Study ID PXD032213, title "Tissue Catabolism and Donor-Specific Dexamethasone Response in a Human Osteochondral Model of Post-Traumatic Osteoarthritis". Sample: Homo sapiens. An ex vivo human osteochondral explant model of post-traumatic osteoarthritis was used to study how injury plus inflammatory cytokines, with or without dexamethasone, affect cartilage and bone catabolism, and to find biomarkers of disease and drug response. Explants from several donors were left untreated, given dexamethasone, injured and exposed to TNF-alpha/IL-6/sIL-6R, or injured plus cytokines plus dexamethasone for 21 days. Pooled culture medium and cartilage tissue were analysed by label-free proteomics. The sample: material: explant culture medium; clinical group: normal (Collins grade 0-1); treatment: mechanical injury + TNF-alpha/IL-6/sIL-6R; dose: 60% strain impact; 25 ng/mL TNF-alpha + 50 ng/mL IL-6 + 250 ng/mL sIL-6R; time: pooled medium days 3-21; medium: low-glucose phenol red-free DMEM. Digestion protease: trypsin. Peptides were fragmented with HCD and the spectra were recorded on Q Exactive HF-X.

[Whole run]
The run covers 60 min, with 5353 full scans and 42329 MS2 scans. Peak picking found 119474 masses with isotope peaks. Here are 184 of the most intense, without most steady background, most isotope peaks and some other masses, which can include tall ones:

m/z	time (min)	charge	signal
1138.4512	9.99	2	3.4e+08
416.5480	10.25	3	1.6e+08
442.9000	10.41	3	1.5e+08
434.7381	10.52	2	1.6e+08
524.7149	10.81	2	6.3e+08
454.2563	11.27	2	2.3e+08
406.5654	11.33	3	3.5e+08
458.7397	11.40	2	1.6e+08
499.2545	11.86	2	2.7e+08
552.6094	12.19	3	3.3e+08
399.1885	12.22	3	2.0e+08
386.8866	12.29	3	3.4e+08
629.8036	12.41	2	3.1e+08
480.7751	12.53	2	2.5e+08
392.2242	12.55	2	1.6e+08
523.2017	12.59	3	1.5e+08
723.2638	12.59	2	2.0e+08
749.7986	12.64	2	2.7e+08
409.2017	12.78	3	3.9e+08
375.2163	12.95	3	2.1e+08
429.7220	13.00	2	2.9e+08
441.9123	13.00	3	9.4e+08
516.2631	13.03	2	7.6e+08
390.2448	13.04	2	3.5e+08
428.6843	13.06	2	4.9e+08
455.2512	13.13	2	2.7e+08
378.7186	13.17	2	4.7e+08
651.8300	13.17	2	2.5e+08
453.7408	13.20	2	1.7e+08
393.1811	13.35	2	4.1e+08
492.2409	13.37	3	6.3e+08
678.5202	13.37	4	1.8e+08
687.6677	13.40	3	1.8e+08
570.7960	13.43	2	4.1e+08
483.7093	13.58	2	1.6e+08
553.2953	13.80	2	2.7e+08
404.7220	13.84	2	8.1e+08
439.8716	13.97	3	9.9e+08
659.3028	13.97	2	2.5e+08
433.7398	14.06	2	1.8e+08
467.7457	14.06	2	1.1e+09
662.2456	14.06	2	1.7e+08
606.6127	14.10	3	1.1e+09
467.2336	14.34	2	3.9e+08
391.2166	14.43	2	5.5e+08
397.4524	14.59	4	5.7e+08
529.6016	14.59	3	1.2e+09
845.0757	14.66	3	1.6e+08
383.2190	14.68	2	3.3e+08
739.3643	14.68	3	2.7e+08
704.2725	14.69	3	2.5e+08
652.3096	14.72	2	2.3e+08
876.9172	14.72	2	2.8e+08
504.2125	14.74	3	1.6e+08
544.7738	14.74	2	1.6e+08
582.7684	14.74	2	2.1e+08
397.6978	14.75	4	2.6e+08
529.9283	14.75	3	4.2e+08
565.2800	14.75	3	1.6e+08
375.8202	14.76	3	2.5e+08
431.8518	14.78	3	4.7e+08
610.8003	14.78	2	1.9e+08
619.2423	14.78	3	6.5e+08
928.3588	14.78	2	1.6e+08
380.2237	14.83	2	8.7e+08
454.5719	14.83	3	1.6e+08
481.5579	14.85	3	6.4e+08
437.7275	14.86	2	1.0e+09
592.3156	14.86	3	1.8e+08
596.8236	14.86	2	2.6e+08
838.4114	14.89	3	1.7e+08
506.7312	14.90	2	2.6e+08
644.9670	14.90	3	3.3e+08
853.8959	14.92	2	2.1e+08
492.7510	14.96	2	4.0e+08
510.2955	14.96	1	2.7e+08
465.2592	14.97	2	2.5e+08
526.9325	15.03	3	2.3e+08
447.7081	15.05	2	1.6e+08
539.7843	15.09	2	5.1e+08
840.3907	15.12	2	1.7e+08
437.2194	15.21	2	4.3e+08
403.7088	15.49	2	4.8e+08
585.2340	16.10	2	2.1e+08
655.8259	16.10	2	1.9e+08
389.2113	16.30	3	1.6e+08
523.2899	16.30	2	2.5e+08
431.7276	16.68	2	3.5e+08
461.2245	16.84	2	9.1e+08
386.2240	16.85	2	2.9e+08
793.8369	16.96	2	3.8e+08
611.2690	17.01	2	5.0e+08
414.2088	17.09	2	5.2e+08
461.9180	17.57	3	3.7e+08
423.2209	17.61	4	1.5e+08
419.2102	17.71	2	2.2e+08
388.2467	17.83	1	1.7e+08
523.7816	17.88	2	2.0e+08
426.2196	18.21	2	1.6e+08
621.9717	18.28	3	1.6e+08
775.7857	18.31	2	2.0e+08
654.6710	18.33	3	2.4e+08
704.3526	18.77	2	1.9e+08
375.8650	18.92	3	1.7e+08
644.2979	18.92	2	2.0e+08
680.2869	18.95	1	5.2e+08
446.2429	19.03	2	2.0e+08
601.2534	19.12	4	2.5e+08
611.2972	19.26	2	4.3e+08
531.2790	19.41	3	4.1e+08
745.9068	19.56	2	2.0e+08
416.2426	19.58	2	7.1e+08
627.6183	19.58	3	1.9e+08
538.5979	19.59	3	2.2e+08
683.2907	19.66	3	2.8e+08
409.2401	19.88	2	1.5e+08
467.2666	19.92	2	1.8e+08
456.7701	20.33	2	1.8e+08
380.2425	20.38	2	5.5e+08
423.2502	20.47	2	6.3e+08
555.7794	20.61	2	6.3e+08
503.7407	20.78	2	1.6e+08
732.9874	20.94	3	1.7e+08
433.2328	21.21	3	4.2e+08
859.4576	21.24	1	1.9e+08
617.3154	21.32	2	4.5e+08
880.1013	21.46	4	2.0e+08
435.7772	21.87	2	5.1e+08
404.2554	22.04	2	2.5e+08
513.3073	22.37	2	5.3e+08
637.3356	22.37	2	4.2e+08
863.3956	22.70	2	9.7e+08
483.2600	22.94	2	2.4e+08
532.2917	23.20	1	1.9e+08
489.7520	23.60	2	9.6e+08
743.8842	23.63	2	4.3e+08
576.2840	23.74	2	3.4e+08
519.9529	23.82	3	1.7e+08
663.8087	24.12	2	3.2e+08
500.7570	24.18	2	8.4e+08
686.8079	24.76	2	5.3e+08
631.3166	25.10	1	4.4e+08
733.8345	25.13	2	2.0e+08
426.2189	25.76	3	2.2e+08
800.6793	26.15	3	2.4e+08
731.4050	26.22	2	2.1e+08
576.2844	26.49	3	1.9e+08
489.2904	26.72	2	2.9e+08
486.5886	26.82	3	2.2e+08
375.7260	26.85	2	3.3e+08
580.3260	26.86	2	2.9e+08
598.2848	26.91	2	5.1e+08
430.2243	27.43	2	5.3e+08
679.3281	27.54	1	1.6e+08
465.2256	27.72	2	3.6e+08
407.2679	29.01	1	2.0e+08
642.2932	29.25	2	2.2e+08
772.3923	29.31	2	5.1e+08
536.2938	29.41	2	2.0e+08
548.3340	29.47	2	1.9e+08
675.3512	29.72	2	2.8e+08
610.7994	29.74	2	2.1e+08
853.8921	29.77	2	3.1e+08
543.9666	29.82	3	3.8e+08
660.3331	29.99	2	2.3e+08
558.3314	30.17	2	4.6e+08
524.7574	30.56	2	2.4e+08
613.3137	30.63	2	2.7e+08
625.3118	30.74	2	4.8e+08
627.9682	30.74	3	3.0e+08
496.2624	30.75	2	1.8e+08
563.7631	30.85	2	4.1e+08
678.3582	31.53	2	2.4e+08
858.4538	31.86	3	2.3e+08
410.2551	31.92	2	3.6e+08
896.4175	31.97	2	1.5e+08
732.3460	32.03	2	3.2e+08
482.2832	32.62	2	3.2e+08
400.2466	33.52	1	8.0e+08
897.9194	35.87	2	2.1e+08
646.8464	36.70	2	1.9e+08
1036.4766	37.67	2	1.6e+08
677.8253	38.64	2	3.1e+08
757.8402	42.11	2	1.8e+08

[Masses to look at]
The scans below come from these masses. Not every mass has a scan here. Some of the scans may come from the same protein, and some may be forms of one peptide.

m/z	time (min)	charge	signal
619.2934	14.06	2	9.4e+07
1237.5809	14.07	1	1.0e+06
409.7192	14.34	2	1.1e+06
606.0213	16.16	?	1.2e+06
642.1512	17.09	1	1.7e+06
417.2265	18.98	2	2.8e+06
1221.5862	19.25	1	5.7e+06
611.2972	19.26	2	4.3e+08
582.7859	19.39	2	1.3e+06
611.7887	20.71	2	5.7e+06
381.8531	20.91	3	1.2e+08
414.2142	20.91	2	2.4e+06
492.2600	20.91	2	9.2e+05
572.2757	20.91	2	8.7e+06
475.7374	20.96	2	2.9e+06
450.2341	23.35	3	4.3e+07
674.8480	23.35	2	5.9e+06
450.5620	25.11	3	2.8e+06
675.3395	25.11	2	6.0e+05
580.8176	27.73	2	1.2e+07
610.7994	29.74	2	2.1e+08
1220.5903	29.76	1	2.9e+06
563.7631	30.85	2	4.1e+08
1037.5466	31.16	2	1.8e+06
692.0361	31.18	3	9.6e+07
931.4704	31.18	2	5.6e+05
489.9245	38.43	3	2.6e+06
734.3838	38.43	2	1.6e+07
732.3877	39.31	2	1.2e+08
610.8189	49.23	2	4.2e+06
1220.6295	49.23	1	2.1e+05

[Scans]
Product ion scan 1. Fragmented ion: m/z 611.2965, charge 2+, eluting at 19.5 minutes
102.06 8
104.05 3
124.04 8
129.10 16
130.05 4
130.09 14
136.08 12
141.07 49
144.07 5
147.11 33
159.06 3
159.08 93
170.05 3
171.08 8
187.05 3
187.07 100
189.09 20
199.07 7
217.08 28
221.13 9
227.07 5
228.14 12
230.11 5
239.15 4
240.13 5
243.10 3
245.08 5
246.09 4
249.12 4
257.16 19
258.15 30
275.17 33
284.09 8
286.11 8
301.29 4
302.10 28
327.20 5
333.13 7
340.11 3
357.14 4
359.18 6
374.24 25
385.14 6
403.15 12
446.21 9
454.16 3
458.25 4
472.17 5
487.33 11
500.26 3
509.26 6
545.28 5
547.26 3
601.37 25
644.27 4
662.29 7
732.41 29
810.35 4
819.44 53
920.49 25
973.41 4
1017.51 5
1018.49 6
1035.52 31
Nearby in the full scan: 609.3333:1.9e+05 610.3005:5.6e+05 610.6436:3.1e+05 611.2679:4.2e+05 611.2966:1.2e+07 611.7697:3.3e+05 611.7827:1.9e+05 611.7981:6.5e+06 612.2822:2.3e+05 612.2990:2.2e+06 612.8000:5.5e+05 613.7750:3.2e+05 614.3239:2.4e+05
Peaks accounted for: 147.11 (y1); 275.17 (y2); 374.24 (y3); 487.33 (y4); 601.37 (y5); 732.41 (y6); 819.44 (y7); 920.49 (y8); 1035.52 (y9); 187.07 (b2); 302.10 (b3); 403.15 (b4); 129.10 (y1-18); 130.09 (y1-17); 257.16 (y2-18); 258.15 (y2-17); 1017.51 (y9-18); 1018.49 (y9-17); 509.26 (y9-18(2+)); 284.09 (b3-18); 385.14 (b4-18); 472.17 (b5-18); 159.08 (a2); 171.08 (int(TS-18)); 189.09 (int(TS)); 199.07 (int(DT-18)); 217.08 (int(DT)); 227.07 (int(ED-18)); 228.14 (int(NL)); 245.08 (int(ED)); 246.09 (int(MN)); 327.20 (int(NLV)); 333.13 (int(SMN)); 359.18 (int(MNL)); 446.21 (int(SMNL)); 458.25 (int(MNLV)); 102.06 (imm E); 104.05 (imm M)
Interpretation: GEDTSMNLVQK (prob. 0.99)
Source protein: Stromelysin-1 (MMP3, P08254)

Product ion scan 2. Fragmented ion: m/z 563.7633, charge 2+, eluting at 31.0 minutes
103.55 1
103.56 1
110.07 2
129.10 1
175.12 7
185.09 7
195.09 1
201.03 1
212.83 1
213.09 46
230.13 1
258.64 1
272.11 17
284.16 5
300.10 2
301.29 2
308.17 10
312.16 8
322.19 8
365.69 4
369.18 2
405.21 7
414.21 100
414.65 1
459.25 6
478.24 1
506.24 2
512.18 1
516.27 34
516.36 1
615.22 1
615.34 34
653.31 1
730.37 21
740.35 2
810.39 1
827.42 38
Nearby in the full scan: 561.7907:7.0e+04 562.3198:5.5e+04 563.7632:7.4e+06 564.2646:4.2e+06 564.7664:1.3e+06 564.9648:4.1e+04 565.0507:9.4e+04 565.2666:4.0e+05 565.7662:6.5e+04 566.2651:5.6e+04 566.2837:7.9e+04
Peaks accounted for: 175.12 (y1); 322.19 (y2); 459.25 (y3); 516.27 (y4); 615.34 (y5); 308.17 (y5(2+)); 730.37 (y6); 365.69 (y6(2+)); 827.42 (y7); 414.21 (y7(2+)); 201.03 (b2); 300.10 (b3); 512.18 (b5); 405.21 (y7-18(2+)); 272.11 (a3); 185.09 (int(PD-28)); 195.09 (int(GH)); 213.09 (int(PD)); 312.16 (int(VPD)); 369.18 (int(GVPD)); 506.24 (int(PDVGH)); 653.31 (int(PDVGHF)); 110.07 (imm H)
Interpretation: C[+39.9949]GVPDVGHFR (prob. 0.75)
Source protein: Stromelysin-1 (MMP3, P08254), if the peptide is right

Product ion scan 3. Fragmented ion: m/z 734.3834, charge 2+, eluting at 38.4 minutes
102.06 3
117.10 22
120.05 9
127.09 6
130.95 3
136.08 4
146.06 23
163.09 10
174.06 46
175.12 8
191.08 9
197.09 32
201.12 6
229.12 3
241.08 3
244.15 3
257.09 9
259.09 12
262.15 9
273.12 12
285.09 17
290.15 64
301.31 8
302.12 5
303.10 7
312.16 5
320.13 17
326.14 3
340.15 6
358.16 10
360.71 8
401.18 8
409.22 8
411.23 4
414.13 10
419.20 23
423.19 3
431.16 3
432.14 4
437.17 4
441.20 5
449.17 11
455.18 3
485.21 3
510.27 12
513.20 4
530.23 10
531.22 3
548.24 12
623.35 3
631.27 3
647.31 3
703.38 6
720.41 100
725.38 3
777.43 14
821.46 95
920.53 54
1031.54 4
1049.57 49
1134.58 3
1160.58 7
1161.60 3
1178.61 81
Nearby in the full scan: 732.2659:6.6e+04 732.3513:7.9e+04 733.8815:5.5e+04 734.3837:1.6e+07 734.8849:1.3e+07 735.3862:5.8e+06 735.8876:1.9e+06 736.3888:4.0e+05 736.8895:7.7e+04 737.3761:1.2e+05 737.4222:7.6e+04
Peaks accounted for: 175.12 (y1); 262.15 (y2); 409.22 (y3); 510.27 (y4); 623.35 (y5); 720.41 (y6); 360.71 (y6(2+)); 821.46 (y7); 411.23 (y7(2+)); 920.53 (y8); 1049.57 (y9); 1178.61 (y10); 290.15 (b2); 419.20 (b3); 548.24 (b4); 647.31 (b5); 703.38 (y6-17); 401.18 (b3-18); 530.23 (b4-18); 725.38 (parent-18(2+)); 201.12 (int(VT)); 229.12 (int(EV)); 241.08 (int(EE-18)); 259.09 (int(EE)); 302.12 (int(W[+3.9949]E-18)); 320.13 (int(W[+3.9949]E)); 340.15 (int(EEV-18)); 358.16 (int(EEV)); 431.16 (int(W[+3.9949]EE-18)); 449.17 (int(W[+3.9949]EE)); 102.06 (imm E)
Interpretation: VW[+3.9949]EEVTPLTFSR (prob. 0.85)
Source protein: Stromelysin-1 (MMP3, P08254) (or a close relative)

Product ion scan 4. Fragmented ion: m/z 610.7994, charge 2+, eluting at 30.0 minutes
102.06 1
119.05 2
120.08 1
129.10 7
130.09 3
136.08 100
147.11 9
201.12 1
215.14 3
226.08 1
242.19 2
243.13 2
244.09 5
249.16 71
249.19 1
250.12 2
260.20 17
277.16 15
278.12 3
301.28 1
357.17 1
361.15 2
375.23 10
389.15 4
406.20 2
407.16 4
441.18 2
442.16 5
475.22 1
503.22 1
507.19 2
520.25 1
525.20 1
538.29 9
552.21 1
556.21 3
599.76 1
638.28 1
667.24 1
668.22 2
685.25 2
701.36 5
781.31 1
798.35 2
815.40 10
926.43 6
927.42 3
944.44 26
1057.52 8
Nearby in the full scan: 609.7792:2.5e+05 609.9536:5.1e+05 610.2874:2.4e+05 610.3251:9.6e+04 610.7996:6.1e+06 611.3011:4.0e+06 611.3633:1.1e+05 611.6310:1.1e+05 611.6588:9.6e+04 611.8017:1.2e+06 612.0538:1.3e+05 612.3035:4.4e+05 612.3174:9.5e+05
Peaks accounted for: 147.11 (y1); 260.20 (y2); 375.23 (y3); 538.29 (y4); 701.36 (y5); 815.40 (y6); 944.44 (y7); 1057.52 (y8); 277.16 (b2); 406.20 (b3); 520.25 (b4); 129.10 (y1-18); 130.09 (y1-17); 242.19 (y2-18); 926.43 (y7-18); 927.42 (y7-17); 503.22 (b4-17); 249.16 (a2); 215.14 (int(LE-28)); 226.08 (int(EN-18)); 243.13 (int(LE)); 244.09 (int(EN)); 250.12 (int(NY-28)); 278.12 (int(NY)); 389.15 (int(ENY-18)); 407.16 (int(ENY)); 441.18 (int(NYY)); 442.16 (int(YYD)); 556.21 (int(NYYD)); 102.06 (imm E); 136.08 (imm Y)
Interpretation: YLENYYDLK (prob. 0.99)
Source protein: Stromelysin-1 (MMP3, P08254)

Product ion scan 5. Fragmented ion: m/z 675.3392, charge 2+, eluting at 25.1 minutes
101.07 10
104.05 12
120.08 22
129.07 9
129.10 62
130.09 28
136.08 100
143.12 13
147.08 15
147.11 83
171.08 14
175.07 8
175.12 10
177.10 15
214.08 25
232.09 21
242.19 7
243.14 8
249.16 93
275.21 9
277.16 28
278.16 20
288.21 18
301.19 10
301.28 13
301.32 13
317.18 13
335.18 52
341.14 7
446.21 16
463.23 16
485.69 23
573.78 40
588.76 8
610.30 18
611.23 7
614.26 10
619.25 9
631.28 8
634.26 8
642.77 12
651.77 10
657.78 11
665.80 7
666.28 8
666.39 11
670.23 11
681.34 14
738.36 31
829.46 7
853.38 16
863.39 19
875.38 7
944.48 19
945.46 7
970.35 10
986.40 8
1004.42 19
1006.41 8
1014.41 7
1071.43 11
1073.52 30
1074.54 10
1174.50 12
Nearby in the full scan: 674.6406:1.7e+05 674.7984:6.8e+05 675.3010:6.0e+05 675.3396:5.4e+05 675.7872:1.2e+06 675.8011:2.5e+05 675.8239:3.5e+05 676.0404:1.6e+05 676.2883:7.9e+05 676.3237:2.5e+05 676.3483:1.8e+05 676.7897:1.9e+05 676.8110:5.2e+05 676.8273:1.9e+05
Compared with scan 4, the neutral mass is about 129.08 Da heavier. The peaks in common include scan 4's b2 and y1. Moved by the same mass: that scan's y6 to 944.48 (y7 here), y7 to 1073.52 (y8 here).
Peaks accounted for: 147.11 (y1); 275.21 (y2); 666.39 (y5); 829.46 (y6); 944.48 (y7); 1073.52 (y8); 277.16 (b2); 129.10 (y1-18); 130.09 (y1-17); 666.28 (b5-18); 249.16 (a2); 136.08 (imm Y)
Interpretation: YLEN[+0.9840]YYDLKK (prob. 0.99)
Source protein: Stromelysin-1 (MMP3, P08254)

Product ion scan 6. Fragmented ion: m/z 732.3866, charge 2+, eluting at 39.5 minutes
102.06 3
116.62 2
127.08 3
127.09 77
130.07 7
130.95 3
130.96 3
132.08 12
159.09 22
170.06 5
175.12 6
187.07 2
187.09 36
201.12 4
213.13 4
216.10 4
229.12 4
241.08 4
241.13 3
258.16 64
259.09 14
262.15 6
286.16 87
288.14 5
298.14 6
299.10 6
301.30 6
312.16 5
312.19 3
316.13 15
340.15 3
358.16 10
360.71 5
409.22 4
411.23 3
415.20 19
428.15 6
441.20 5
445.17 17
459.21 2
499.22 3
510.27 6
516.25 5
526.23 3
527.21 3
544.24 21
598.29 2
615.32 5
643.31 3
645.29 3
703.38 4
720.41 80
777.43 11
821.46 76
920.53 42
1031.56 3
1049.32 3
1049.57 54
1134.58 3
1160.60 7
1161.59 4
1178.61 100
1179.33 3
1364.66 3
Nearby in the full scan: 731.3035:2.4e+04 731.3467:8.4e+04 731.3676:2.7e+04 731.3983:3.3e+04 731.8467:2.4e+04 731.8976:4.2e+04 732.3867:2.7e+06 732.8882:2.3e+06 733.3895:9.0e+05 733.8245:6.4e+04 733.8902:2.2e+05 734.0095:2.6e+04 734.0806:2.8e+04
Relative to scan 3, this peptide measures about 3.99 Da lighter. Recurring here: scan 3's y4, y6, y6(2+), y7, y7(2+), y8, y9 and y10. Shifted by that mass: that scan's b2 to 286.16, b3 to 415.20, b4 to 544.24, b5 to 643.31.
Peaks accounted for: 175.12 (y1); 262.15 (y2); 409.22 (y3); 510.27 (y4); 720.41 (y6); 360.71 (y6(2+)); 821.46 (y7); 411.23 (y7(2+)); 920.53 (y8); 1049.57 (y9); 1178.61 (y10); 286.16 (b2); 415.20 (b3); 544.24 (b4); 643.31 (b5); 703.38 (y6-17); 1031.56 (y9-18); 1160.60 (y10-18); 1161.59 (y10-17); 526.23 (b4-18); 258.16 (a2); 516.25 (a4); 615.32 (a5); 201.12 (int(VT)); 229.12 (int(EV)); 241.08 (int(EE-18)); 259.09 (int(EE)); 288.14 (int(WE-28)); 312.19 (int(TPL)); 316.13 (int(WE)); 340.15 (int(EEV-18)); 358.16 (int(EEV)); 445.17 (int(WEE)); 459.21 (int(EEVT)); 102.06 (imm E); 159.09 (imm W)
Interpretation: VWEEVTPLTFSR (prob. 0.99)
Source protein: Stromelysin-1 (MMP3, P08254) (or a close relative)

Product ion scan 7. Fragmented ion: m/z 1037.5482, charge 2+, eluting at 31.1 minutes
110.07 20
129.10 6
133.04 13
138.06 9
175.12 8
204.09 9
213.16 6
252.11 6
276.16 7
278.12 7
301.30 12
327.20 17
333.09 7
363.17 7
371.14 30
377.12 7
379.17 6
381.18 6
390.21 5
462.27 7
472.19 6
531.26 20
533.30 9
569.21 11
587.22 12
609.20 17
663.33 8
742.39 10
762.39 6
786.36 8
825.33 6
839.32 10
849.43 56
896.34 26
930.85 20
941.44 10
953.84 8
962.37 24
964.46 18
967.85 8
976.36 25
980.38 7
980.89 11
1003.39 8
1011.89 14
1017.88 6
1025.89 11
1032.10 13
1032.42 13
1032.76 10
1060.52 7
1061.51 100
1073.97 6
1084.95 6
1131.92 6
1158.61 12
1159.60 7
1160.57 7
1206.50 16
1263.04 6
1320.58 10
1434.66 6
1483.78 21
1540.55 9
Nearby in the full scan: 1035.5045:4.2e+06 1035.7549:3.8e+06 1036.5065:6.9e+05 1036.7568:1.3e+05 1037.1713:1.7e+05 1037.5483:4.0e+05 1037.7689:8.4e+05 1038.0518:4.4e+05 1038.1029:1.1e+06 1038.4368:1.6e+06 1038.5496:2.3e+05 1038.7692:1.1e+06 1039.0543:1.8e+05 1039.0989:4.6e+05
Peaks accounted for: 276.16 (y2); 533.30 (y5); 1158.61 (y11); 1483.78 (y14); 742.39 (y14(2+)); 213.16 (b2); 327.20 (b3); 129.10 (y1-18); 762.39 (b14-18(2+))
Interpretation: IVNYTPDLPKDAVDSAVEK (prob. 0.90)
Source protein: Stromelysin-1 (MMP3, P08254)

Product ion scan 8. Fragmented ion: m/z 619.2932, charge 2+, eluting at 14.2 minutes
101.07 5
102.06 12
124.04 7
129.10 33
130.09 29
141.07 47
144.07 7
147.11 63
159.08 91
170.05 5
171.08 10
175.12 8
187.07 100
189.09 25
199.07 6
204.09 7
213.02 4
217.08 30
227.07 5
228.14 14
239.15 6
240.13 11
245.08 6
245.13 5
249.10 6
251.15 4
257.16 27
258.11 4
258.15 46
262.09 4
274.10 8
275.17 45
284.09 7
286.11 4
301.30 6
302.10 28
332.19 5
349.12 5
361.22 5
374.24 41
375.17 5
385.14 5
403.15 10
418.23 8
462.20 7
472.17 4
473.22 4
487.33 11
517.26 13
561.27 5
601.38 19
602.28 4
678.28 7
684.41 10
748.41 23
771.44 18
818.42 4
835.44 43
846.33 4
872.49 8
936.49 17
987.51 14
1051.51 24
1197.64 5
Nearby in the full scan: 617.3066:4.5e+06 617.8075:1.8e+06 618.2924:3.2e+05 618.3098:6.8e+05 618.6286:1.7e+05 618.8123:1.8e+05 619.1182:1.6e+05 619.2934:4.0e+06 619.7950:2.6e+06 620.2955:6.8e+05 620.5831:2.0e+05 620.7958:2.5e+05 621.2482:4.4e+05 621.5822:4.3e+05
Against scan 1, this peptide measures about 15.99 Da heavier. Shared peaks include that scan's b2, b3, b4, y1, y2, y3 and y4. Moved by the same mass: that scan's y6 to 748.41, y7 to 835.44, y8 to 936.49, y9 to 1051.51.
Peaks accounted for: 147.11 (y1); 275.17 (y2); 374.24 (y3); 487.33 (y4); 748.41 (y6); 835.44 (y7); 418.23 (y7(2+)); 936.49 (y8); 1051.51 (y9); 187.07 (b2); 302.10 (b3); 403.15 (b4); 129.10 (y1-18); 130.09 (y1-17); 257.16 (y2-18); 258.15 (y2-17); 684.41 (y6-64); 771.44 (y7-64); 818.42 (y7-17); 872.49 (y8-64); 987.51 (y9-64); 517.26 (y9-18(2+)); 284.09 (b3-18); 385.14 (b4-18); 472.17 (b5-18); 846.33 (b8-18); 159.08 (a2); 171.08 (int(TS-18)); 189.09 (int(TS)); 199.07 (int(DT-18)); 217.08 (int(DT)); 227.07 (int(ED-18)); 228.14 (int(NL)); 245.08 (int(ED)); 262.09 (int(M[+15.9949]N)); 349.12 (int(SM[+15.9949]N)); 375.17 (int(M[+15.9949]NL)); 462.20 (int(SM[+15.9949]NL)); 101.07 (imm Q); 102.06 (imm E)
Interpretation: GEDTSM[+15.9949]NLVQK (prob. 0.99)
Source protein: Stromelysin-1 (MMP3, P08254)

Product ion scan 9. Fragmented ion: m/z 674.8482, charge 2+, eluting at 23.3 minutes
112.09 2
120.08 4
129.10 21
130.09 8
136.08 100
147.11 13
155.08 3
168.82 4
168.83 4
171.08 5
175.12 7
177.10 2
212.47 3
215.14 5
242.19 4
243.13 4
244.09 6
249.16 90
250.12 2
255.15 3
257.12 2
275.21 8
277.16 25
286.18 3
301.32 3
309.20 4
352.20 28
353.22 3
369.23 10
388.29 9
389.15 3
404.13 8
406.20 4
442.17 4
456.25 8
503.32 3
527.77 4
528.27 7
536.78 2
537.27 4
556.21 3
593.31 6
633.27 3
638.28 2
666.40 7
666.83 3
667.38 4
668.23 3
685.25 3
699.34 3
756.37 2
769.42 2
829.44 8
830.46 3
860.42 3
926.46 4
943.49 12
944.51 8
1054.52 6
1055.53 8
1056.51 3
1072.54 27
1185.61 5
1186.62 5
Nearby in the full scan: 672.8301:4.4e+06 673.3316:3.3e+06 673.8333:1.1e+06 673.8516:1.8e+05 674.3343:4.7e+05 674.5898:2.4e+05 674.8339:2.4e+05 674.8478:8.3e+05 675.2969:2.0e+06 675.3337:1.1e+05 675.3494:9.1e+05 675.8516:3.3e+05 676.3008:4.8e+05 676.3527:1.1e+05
Compared with scan 5, this peptide measures about 0.98 Da lighter. Shared peaks include that scan's b2, y1, y2, y5 and y6. Shifted by that mass: that scan's y7 to 943.49, y8 to 1072.54.
Peaks accounted for: 147.11 (y1); 275.21 (y2); 388.29 (y3); 503.32 (y4); 666.40 (y5); 829.44 (y6); 943.49 (y7); 1072.54 (y8); 536.78 (y8(2+)); 1185.61 (y9); 593.31 (y9(2+)); 277.16 (b2); 406.20 (b3); 129.10 (y1-18); 130.09 (y1-17); 926.46 (y7-17); 1054.52 (y8-18); 1055.53 (y8-17); 527.77 (y8-18(2+)); 528.27 (y8-17(2+)); 249.16 (a2); 215.14 (int(LE-28)); 242.19 (int(LK)); 243.13 (int(LE)); 244.09 (int(EN)); 442.17 (int(YYD)); 556.21 (int(NYYD)); 136.08 (imm Y); 1186.62 (y9 isotope)
Interpretation: YLENYYDLKK (prob. 0.99)
Source protein: Stromelysin-1 (MMP3, P08254)

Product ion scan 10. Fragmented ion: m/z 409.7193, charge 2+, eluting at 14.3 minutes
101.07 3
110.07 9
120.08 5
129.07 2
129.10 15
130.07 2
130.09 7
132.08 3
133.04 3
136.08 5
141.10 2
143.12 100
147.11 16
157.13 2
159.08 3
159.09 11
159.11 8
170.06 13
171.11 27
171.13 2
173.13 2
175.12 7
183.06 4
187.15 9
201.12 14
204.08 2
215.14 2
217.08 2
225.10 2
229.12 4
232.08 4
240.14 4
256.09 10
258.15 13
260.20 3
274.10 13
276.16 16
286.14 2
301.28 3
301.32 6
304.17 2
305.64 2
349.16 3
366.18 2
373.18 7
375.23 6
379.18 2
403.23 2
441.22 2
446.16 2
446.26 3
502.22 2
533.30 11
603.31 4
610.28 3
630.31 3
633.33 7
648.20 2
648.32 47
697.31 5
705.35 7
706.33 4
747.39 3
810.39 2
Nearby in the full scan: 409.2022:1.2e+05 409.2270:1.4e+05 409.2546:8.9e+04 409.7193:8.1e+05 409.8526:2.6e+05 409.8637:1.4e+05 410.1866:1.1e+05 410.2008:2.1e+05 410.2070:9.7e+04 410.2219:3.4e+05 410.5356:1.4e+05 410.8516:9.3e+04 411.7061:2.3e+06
Peaks accounted for: 147.11 (y1); 276.16 (y2); 375.23 (y3); 446.26 (y4); 533.30 (y5); 648.32 (y6); 747.39 (y7); 171.11 (b2); 286.14 (b3); 373.18 (b4); 129.10 (y1-18); 130.09 (y1-17); 630.31 (y6-18); 143.12 (a2); 258.15 (a3); 159.08 (int(SA)); 201.12 (int(VE-28)); 229.12 (int(VE)); 256.09 (int(DSA-18)); 274.10 (int(DSA))
Interpretation: AVDSAVEK (prob. 0.99)
Source protein: Stromelysin-1 (MMP3, P08254)

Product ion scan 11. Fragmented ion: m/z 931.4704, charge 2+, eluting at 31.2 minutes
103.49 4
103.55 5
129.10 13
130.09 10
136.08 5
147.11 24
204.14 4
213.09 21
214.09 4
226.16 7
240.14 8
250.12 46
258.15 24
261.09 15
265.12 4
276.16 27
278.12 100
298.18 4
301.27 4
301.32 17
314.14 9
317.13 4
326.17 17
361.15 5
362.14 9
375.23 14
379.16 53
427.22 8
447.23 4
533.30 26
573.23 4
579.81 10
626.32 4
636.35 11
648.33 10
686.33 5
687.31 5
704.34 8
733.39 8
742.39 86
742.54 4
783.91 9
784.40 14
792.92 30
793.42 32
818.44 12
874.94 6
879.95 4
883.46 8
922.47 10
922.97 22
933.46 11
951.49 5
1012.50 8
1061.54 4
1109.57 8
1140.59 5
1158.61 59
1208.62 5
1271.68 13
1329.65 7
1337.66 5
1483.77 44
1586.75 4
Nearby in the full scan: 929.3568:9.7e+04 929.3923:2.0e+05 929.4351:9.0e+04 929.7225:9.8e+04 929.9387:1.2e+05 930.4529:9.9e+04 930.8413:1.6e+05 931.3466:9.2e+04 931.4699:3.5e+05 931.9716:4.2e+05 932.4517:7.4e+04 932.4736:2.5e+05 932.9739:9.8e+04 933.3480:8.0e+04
Relative to scan 7, this peptide measures about 212.16 Da lighter. The two peak together, so the shorter may have broken off the longer in the ion source. Recurring here: that scan's y2, y5, y11, y14 and y14(2+).
Peaks accounted for: 147.11 (y1); 276.16 (y2); 375.23 (y3); 533.30 (y5); 648.33 (y6); 818.44 (y8); 933.46 (y9); 1158.61 (y11); 579.81 (y11(2+)); 1271.68 (y12); 636.35 (y12(2+)); 1483.77 (y14); 742.39 (y14(2+)); 792.92 (y15(2+)); 278.12 (b2); 379.16 (b3); 704.34 (b6); 1329.65 (b12); 129.10 (y1-18); 130.09 (y1-17); 258.15 (y2-18); 1140.59 (y11-18); 733.39 (y14-18(2+)); 783.91 (y15-18(2+)); 784.40 (y15-17(2+)); 261.09 (b2-17); 361.15 (b3-18); 362.14 (b3-17); 573.23 (b5-18); 250.12 (a2); 922.47 (parent-18(2+)); 922.97 (parent-17(2+)); 213.09 (int(PD)); 226.16 (int(PK)); 265.12 (int(YT)); 314.14 (int(TPD)); 326.17 (int(PDL)); 427.22 (int(TPDL)); 626.32 (int(PKDAVD)); 136.08 (imm Y); 793.42 (y15(2+) isotope)
Interpretation: NYTPDLPKDAVDSAVEK (prob. 0.99)
Source protein: Stromelysin-1 (MMP3, P08254)

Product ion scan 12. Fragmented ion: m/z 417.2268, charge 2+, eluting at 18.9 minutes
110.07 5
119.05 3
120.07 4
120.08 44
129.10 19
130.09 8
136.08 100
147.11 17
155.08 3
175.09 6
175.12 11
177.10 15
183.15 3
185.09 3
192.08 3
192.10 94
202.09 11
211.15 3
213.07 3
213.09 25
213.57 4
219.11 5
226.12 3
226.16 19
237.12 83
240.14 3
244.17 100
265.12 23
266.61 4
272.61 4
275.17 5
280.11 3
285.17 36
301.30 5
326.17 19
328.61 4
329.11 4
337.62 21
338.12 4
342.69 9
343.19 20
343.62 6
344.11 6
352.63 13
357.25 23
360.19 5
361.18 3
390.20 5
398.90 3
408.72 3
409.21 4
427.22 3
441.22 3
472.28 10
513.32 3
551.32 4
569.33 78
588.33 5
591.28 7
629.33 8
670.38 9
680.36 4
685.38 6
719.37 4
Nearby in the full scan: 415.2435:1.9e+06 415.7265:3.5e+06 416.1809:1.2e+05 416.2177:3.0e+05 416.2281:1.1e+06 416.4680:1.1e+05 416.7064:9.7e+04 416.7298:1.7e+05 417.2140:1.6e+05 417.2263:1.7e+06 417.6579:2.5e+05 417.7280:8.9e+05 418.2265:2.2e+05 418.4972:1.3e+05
Peaks accounted for: 147.11 (y1); 244.17 (y2); 357.25 (y3); 472.28 (y4); 569.33 (y5); 285.17 (y5(2+)); 670.38 (y6); 265.12 (b2); 129.10 (y1-18); 130.09 (y1-17); 226.16 (y2-18); 551.32 (y5-18); 237.12 (a2); 408.72 (parent-17(2+)); 183.15 (int(LP-28)); 185.09 (int(PD-28)); 211.15 (int(LP)); 213.09 (int(PD)); 326.17 (int(PDL)); 427.22 (int(TPDL)); 136.08 (imm Y)
Interpretation: YTPDLPK (prob. 0.99)
Source protein: Stromelysin-1 (MMP3, P08254)

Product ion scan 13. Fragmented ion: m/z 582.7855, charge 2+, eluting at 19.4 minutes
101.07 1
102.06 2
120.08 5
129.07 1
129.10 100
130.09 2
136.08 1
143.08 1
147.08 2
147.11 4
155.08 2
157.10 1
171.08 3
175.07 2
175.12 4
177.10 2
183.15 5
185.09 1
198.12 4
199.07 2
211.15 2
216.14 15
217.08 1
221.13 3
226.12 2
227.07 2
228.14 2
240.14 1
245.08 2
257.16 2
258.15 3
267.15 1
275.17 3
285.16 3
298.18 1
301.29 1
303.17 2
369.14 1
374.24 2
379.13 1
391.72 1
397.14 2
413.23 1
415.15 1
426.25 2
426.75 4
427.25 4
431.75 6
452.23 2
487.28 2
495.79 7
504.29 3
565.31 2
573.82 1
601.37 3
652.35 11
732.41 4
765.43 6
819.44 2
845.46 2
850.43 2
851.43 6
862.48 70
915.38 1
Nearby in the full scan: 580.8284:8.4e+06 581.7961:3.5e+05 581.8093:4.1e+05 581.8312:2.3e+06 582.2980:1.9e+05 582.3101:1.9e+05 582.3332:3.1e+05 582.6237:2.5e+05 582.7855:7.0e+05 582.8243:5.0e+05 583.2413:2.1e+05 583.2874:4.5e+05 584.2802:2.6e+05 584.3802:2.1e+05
Compared with scan 1, the neutral mass is about 57.02 Da lighter. Shared peaks include scan 1's y1, y2, y3, y5, y6 and y7. Moved by the same mass: scan 1's b3 to 245.08 (b2 here).
Peaks accounted for: 147.11 (y1); 275.17 (y2); 374.24 (y3); 601.37 (y5); 732.41 (y6); 819.44 (y7); 245.08 (b2); 129.10 (y1-18); 130.09 (y1-17); 257.16 (y2-18); 258.15 (y2-17); 227.07 (b2-18); 415.15 (b4-18); 102.06 (a1); 217.08 (a2); 101.07 (imm Q)
Interpretation: EDTSMNLVQK (prob. 0.90)
Source protein: Stromelysin-1 (MMP3, P08254)

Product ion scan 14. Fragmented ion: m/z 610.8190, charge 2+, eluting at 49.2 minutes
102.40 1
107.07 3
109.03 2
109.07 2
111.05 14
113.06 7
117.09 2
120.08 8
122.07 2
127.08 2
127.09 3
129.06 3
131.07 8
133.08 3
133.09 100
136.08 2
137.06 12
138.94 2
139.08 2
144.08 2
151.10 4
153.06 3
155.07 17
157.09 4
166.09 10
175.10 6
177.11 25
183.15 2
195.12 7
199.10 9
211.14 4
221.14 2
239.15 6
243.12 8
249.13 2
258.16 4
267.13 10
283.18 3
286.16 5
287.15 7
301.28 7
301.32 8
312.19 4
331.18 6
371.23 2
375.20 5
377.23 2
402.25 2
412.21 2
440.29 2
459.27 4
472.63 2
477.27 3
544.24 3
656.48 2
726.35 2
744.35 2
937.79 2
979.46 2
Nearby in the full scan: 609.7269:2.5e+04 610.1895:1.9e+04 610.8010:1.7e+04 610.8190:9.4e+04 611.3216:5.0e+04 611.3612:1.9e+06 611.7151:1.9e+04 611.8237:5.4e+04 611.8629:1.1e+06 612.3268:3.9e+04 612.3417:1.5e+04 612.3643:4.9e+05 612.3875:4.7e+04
Compared with scan 6, this peptide measures about 243.14 Da lighter. Recurring here: that scan's b2 and b4. Moved by the same mass: scan 6's y3 to 166.09 (y1 here), y4 to 267.13 (y2 here), y6 to 477.27 (y4 here).
Peaks accounted for: 166.09 (y1); 267.13 (y2); 477.27 (y4); 286.16 (b2); 544.24 (b4); 249.13 (y2-18); 459.27 (y4-18); 726.35 (b6-18); 258.16 (a2); 120.08 (imm F)
Interpretation: VWEEVTPLTF (prob. 0.85)
Source protein: Stromelysin-1 (MMP3, P08254) (or a close relative)

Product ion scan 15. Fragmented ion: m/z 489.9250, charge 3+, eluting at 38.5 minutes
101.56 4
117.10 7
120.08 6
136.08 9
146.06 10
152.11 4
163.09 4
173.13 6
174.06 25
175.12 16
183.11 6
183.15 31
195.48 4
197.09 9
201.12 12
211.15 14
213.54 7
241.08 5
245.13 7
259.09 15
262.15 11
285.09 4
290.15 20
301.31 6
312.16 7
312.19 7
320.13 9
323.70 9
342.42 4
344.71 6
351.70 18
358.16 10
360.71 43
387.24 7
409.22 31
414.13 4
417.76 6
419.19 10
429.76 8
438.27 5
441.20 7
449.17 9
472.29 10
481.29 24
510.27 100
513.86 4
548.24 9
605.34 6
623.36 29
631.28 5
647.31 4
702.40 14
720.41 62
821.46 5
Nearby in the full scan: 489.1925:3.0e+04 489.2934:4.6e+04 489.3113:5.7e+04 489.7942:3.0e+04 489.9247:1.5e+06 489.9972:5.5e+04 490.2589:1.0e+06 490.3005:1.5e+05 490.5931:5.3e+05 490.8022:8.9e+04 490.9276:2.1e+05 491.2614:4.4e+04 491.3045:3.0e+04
Same neutral mass as scan 3, in a different charge state and at about the same time. Recurring here: scan 3's y1, y2, y3, y4, y5, y6, y6(2+) and y7.
Peaks accounted for: 175.12 (y1); 262.15 (y2); 409.22 (y3); 510.27 (y4); 623.36 (y5); 720.41 (y6); 360.71 (y6(2+)); 821.46 (y7); 290.15 (b2); 419.19 (b3); 548.24 (b4); 647.31 (b5); 245.13 (y2-17); 605.34 (y5-18); 702.40 (y6-18); 351.70 (y6-18(2+)); 173.13 (int(VT-28)); 183.11 (int(VT-18)); 183.15 (int(PL-28)); 201.12 (int(VT)); 211.15 (int(PL)); 241.08 (int(EE-18)); 259.09 (int(EE)); 312.19 (int(TPL)); 320.13 (int(W[+3.9949]E)); 358.16 (int(EEV)); 449.17 (int(W[+3.9949]EE)); 120.08 (imm F)
Interpretation: VW[+3.9949]EEVTPLTFSR (prob. 0.90)
Source protein: Stromelysin-1 (MMP3, P08254) (or a close relative)

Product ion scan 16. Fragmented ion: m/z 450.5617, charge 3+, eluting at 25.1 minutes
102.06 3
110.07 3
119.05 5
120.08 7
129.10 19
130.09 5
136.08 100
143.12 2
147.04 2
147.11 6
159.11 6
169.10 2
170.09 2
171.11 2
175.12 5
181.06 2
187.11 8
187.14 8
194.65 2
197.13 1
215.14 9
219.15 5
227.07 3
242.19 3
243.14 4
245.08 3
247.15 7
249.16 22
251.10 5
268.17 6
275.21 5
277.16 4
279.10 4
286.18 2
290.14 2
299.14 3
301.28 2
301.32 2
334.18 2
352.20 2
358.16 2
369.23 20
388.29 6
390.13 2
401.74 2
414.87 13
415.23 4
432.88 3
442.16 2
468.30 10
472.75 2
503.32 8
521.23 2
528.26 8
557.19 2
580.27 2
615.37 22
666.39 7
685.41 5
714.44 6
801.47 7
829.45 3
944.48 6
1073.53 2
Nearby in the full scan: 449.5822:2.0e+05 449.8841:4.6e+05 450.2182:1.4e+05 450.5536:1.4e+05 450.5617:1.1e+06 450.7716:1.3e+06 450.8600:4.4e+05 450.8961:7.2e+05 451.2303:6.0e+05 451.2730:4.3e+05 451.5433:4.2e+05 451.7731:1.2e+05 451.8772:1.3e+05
Same neutral mass as scan 5, in a different charge state and at about the same time. Shared peaks include scan 5's b2, y1, y2, y5, y6, y7 and y8.
Peaks accounted for: 147.11 (y1); 275.21 (y2); 388.29 (y3); 194.65 (y3(2+)); 503.32 (y4); 666.39 (y5); 829.45 (y6); 415.23 (y6(2+)); 944.48 (y7); 472.75 (y7(2+)); 1073.53 (y8); 277.16 (b2); 521.23 (b4); 129.10 (y1-18); 130.09 (y1-17); 528.26 (y8-18(2+)); 249.16 (a2); 215.14 (int(LE-28)); 227.07 (int(EN[+0.9840]-18)); 242.19 (int(LK)); 243.14 (int(LE)); 245.08 (int(EN[+0.9840])); 251.10 (int(N[+0.9840]Y-28)); 279.10 (int(N[+0.9840]Y)); 358.16 (int(LEN[+0.9840])); 442.16 (int(N[+0.9840]YY)); 557.19 (int(N[+0.9840]YYD)); 102.06 (imm E); 136.08 (imm Y)
Interpretation: YLEN[+0.9840]YYDLKK (prob. 0.99)
Source protein: Stromelysin-1 (MMP3, P08254)

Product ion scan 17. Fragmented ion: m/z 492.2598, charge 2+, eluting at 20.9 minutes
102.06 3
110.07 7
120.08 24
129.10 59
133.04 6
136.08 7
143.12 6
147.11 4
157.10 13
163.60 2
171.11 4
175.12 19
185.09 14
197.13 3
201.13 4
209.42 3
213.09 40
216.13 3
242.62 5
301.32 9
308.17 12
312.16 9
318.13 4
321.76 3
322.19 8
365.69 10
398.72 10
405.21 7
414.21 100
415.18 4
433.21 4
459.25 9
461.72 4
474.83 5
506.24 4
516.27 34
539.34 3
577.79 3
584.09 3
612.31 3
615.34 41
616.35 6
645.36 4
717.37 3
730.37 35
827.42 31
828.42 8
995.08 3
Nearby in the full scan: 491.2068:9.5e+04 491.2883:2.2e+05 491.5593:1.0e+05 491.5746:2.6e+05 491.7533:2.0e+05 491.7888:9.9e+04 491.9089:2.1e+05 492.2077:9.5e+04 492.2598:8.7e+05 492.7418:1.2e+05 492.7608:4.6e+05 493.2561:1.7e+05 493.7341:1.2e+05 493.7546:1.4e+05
Peaks accounted for: 175.12 (y1); 322.19 (y2); 459.25 (y3); 516.27 (y4); 615.34 (y5); 308.17 (y5(2+)); 730.37 (y6); 365.69 (y6(2+)); 827.42 (y7); 414.21 (y7(2+)); 157.10 (b2); 405.21 (y7-18(2+)); 129.10 (a2); 185.09 (int(PD-28)); 197.13 (int(VP)); 213.09 (int(PD)); 312.16 (int(VPD)); 506.24 (int(PDVGH)); 110.07 (imm H); 120.08 (imm F)
Interpretation: GVPDVGHFR (prob. 0.99)
Source protein: Stromelysin-1 (MMP3, P08254)

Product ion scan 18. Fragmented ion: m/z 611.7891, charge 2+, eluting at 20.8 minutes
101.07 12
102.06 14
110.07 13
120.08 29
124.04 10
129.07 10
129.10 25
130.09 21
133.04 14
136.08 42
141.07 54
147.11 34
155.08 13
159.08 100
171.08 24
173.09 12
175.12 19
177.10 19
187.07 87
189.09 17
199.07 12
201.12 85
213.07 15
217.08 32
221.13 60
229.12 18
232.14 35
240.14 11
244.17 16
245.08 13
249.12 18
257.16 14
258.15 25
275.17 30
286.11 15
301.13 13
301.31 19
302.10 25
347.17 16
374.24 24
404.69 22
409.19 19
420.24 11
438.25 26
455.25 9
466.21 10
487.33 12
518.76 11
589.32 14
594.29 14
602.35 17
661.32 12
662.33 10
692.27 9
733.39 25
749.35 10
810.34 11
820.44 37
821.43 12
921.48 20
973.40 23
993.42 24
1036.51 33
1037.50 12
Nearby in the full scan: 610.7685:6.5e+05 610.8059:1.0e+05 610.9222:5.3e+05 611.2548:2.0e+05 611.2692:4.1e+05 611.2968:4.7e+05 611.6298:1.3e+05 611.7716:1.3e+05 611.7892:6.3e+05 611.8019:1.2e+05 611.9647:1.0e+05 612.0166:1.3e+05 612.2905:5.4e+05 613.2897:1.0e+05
Compared with scan 1, this peptide measures about 0.99 Da heavier. The peaks in common include that scan's b2, b3, y1, y2, y3 and y4. Moved by the same mass: scan 1's y5 to 602.35, y6 to 733.39, y8 to 921.48, y9 to 1036.51.
Peaks accounted for: 147.11 (y1); 275.17 (y2); 374.24 (y3); 487.33 (y4); 602.35 (y5); 733.39 (y6); 921.48 (y8); 1036.51 (y9); 518.76 (y9(2+)); 187.07 (b2); 302.10 (b3); 129.10 (y1-18); 130.09 (y1-17); 257.16 (y2-18); 258.15 (y2-17); 159.08 (a2); 101.07 (imm Q); 102.06 (imm E)
Interpretation: GEDTSMN[+0.9840]LVQK (prob. 0.99)
Source protein: Stromelysin-1 (MMP3, P08254)

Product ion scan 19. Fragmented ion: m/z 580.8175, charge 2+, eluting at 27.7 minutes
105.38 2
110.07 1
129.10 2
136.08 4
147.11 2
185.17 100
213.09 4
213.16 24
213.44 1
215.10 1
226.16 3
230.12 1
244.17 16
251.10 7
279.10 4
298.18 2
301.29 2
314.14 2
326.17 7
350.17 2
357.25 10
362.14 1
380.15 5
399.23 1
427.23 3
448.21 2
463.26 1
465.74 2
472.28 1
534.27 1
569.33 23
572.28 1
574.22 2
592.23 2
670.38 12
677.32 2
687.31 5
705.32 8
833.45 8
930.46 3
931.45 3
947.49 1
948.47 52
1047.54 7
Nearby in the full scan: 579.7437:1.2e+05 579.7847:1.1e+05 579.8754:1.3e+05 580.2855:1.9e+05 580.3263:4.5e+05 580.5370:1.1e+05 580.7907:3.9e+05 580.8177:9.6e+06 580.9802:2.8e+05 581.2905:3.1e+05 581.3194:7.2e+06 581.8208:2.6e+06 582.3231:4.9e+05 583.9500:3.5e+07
Against scan 12, the neutral mass is about 327.18 Da heavier. Recurring here: scan 12's y1, y2, y3, y4, y5 and y6.
Peaks accounted for: 147.11 (y1); 244.17 (y2); 357.25 (y3); 472.28 (y4); 569.33 (y5); 670.38 (y6); 833.45 (y7); 948.47 (y8); 1047.54 (y9); 213.16 (b2); 129.10 (y1-18); 226.16 (y2-18); 930.46 (y8-18); 931.45 (y8-17); 465.74 (y8-18(2+)); 185.17 (a2); 213.09 (int(PD)); 215.10 (int(VN[+0.9840])); 251.10 (int(N[+0.9840]Y-28)); 279.10 (int(N[+0.9840]Y)); 314.14 (int(TPD)); 326.17 (int(PDL)); 362.14 (int(N[+0.9840]YT-18)); 380.15 (int(N[+0.9840]YT)); 427.23 (int(TPDL)); 136.08 (imm Y)
Interpretation: IVN[+0.9840]YTPDLPK (prob. 0.99)
Source protein: Stromelysin-1 (MMP3, P08254)

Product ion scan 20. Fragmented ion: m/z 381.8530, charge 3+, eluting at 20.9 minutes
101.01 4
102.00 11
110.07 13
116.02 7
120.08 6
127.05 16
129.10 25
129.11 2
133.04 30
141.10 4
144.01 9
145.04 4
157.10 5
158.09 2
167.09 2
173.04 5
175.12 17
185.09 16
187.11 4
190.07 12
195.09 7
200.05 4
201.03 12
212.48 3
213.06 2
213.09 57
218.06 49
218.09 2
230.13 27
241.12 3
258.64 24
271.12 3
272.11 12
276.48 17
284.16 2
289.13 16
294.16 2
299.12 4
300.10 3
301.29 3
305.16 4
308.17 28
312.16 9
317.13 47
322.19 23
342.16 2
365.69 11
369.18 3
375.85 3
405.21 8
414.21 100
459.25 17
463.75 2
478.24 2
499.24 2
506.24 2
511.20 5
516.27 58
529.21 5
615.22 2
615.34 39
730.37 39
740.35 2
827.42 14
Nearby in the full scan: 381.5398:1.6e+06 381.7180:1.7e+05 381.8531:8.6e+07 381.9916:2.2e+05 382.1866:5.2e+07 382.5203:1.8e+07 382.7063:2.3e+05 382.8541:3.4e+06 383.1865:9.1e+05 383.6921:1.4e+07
Relative to scan 17, the neutral mass is about 160.03 Da heavier. The two peak together, so the shorter may have broken off the longer in the ion source. Recurring here: scan 17's y3, y4, y5, y5(2+), y6, y6(2+), y7 and y7(2+). Shifted by that mass: that scan's b2 to 317.13 (b3 here).
Peaks accounted for: 175.12 (y1); 322.19 (y2); 459.25 (y3); 230.13 (y3(2+)); 516.27 (y4); 258.64 (y4(2+)); 615.34 (y5); 308.17 (y5(2+)); 730.37 (y6); 365.69 (y6(2+)); 827.42 (y7); 414.21 (y7(2+)); 276.48 (y7(3+)); 463.75 (y8(2+)); 218.06 (b2); 317.13 (b3); 529.21 (b5); 158.09 (y1-17); 305.16 (y2-17); 499.24 (y4-17); 405.21 (y7-18(2+)); 200.05 (b2-18); 299.12 (b3-18); 511.20 (b5-18); 133.04 (a1); 190.07 (a2); 289.13 (a3); 375.85 (parent-18(3+)); 129.10 (int(GV-28)); 157.10 (int(GV)); 167.09 (int(GH-28)); 185.09 (int(PD-28)); 195.09 (int(GH)); 213.09 (int(PD)); 294.16 (int(VGH)); 312.16 (int(VPD)); 342.16 (int(GHF)); 369.18 (int(GVPD)); 506.24 (int(PDVGH)); 110.07 (imm H); 120.08 (imm F); 129.11 (imm R)
Interpretation: C[+57.0215]GVPDVGHFR (prob. 0.99)
Source protein: Stromelysin-1 (MMP3, P08254)

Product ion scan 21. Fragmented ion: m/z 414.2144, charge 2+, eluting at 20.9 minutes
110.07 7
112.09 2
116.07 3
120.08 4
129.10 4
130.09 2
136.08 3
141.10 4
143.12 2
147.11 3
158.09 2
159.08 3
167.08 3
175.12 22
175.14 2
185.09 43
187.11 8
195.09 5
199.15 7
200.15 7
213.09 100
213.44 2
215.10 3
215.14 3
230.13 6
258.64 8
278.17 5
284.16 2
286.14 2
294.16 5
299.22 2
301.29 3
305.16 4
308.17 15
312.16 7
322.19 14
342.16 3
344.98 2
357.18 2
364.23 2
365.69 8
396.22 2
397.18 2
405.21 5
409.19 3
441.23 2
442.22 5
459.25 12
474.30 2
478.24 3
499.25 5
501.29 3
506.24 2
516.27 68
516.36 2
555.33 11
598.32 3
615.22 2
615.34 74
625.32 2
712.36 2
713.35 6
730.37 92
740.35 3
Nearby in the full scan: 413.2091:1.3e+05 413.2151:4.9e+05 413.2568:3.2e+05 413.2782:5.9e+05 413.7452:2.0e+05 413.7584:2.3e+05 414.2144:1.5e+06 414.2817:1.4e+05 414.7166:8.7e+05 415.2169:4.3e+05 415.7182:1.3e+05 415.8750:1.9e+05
Relative to scan 17, this peptide measures about 156.09 Da lighter. The two peak together, so the shorter may have broken off the longer in the ion source. Shared peaks include that scan's y1, y2, y3, y4, y5, y5(2+), y6 and y6(2+).
Peaks accounted for: 175.12 (y1); 322.19 (y2); 459.25 (y3); 516.27 (y4); 258.64 (y4(2+)); 615.34 (y5); 308.17 (y5(2+)); 730.37 (y6); 365.69 (y6(2+)); 213.09 (b2); 312.16 (b3); 506.24 (b5); 158.09 (y1-17); 305.16 (y2-17); 442.22 (y3-17); 499.25 (y4-17); 598.32 (y5-17); 712.36 (y6-18); 713.35 (y6-17); 185.09 (a2); 284.16 (a3); 478.24 (a5); 405.21 (parent-18(2+)); 187.11 (int(DV-28)); 195.09 (int(GH)); 215.10 (int(DV)); 294.16 (int(VGH)); 342.16 (int(GHF)); 409.19 (int(DVGH)); 441.23 (int(VGHF)); 110.07 (imm H); 112.09 (imm R-17); 120.08 (imm F)
Interpretation: PDVGHFR (prob. 0.99)
Source protein: Stromelysin-1 (MMP3, P08254)

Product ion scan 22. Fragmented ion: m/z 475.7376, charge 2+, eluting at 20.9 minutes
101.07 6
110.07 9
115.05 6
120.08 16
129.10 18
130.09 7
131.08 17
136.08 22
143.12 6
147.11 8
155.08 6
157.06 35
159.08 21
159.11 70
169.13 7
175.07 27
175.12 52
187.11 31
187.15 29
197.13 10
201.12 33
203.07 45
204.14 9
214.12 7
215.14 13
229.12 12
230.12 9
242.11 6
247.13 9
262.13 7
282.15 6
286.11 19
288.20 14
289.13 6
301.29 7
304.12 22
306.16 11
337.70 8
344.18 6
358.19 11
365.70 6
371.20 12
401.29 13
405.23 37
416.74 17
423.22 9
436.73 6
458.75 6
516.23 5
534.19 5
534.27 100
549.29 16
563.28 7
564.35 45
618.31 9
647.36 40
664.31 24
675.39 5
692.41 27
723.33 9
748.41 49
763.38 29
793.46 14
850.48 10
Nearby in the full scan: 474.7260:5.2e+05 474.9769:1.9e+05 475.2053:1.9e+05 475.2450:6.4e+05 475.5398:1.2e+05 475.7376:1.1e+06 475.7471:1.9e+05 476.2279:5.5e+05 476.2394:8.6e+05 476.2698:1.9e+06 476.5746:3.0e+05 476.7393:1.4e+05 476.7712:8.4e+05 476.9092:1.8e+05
Peaks accounted for: 175.12 (y1); 306.16 (y2); 405.23 (y3); 534.27 (y4); 647.36 (y5); 748.41 (y6); 203.07 (b2); 304.12 (b3); 289.13 (y2-17); 365.70 (y6-18(2+)); 423.22 (y7-18(2+)); 286.11 (b3-18); 175.07 (a2); 344.18 (int(TLE))
Interpretation: SDTLEVMR (prob. 0.99)
Source protein: Stromelysin-1 (MMP3, P08254)

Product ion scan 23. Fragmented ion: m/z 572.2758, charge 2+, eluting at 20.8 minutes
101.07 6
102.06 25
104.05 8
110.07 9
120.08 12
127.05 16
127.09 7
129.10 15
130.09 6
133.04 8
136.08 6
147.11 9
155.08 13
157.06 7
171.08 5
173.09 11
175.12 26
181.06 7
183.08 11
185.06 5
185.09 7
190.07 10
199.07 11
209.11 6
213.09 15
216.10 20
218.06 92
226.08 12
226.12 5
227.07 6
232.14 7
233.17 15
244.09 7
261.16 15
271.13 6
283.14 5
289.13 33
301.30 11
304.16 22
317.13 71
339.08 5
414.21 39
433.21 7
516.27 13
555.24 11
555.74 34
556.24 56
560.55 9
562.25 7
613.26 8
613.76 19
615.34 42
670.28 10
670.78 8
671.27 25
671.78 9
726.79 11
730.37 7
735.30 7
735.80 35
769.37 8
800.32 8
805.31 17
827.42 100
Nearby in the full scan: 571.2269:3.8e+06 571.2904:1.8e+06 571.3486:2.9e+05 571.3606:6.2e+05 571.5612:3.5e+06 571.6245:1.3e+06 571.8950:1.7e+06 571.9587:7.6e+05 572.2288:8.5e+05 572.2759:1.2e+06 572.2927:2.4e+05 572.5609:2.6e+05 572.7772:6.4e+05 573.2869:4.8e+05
The same neutral mass as scan 20, at another charge and at about the same time. Shared peaks include that scan's b2, b3, y1, y4, y5, y6, y7 and y7(2+).
Peaks accounted for: 175.12 (y1); 516.27 (y4); 615.34 (y5); 730.37 (y6); 827.42 (y7); 414.21 (y7(2+)); 218.06 (b2); 317.13 (b3); 133.04 (a1); 190.07 (a2); 289.13 (a3); 185.09 (int(PD-28)); 213.09 (int(PD)); 110.07 (imm H); 120.08 (imm F)
Interpretation: C[+57.0215]GVPDVGHFR (prob. 0.99)
Source protein: Stromelysin-1 (MMP3, P08254)

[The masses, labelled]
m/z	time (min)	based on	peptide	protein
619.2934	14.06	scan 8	GEDTSM[+15.9949]NLVQK	MMP3
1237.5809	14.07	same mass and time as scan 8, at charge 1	GEDTSM[+15.9949]NLVQK	MMP3
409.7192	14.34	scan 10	AVDSAVEK	MMP3
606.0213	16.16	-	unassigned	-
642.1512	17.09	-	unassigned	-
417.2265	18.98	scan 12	YTPDLPK	MMP3
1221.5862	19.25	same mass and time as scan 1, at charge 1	GEDTSMNLVQK	MMP3
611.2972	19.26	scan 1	GEDTSMNLVQK	MMP3
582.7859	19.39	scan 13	EDTSMNLVQK	MMP3
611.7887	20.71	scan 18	GEDTSMN[+0.9840]LVQK	MMP3
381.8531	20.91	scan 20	C[+57.0215]GVPDVGHFR	MMP3
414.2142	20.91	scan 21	PDVGHFR	MMP3
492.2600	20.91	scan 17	GVPDVGHFR	MMP3
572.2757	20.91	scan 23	C[+57.0215]GVPDVGHFR	MMP3
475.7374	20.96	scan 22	SDTLEVMR	MMP3
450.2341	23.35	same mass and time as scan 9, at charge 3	YLENYYDLKK	MMP3
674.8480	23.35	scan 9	YLENYYDLKK	MMP3
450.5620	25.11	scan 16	YLEN[+0.9840]YYDLKK	MMP3
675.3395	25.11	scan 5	YLEN[+0.9840]YYDLKK	MMP3
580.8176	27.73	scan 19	IVN[+0.9840]YTPDLPK	MMP3
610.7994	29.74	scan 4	YLENYYDLK	MMP3
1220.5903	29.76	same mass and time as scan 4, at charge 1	YLENYYDLK	MMP3
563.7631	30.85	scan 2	C[+39.9949]GVPDVGHFR (uncertain)	MMP3, if the peptide is right
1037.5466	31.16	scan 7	IVNYTPDLPKDAVDSAVEK	MMP3
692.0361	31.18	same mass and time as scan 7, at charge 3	IVNYTPDLPKDAVDSAVEK	MMP3
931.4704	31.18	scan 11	NYTPDLPKDAVDSAVEK	MMP3
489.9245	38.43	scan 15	VW[+3.9949]EEVTPLTFSR	MMP3 (or a close relative)
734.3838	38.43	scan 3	VW[+3.9949]EEVTPLTFSR	MMP3 (or a close relative)
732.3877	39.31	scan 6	VWEEVTPLTFSR	MMP3 (or a close relative)
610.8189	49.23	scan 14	VWEEVTPLTF	MMP3 (or a close relative)
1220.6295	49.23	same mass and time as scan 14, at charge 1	VWEEVTPLTF	MMP3 (or a close relative)

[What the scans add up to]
- Scans 1, 3, 4, 5, 6, 7, 8, 9, 10, 11, 12, 13, 14, 15, 16, 17, 18, 19, 20, 21, 22 and 23: 15 peptides of Stromelysin-1 (MMP3, P08254). These scans cover residues 26-46, 81-88, 92-101, 118-136 and 140-151 of its 477 residues. 2 of the peptides could also come from a close relative. Scan 2 may belong here too.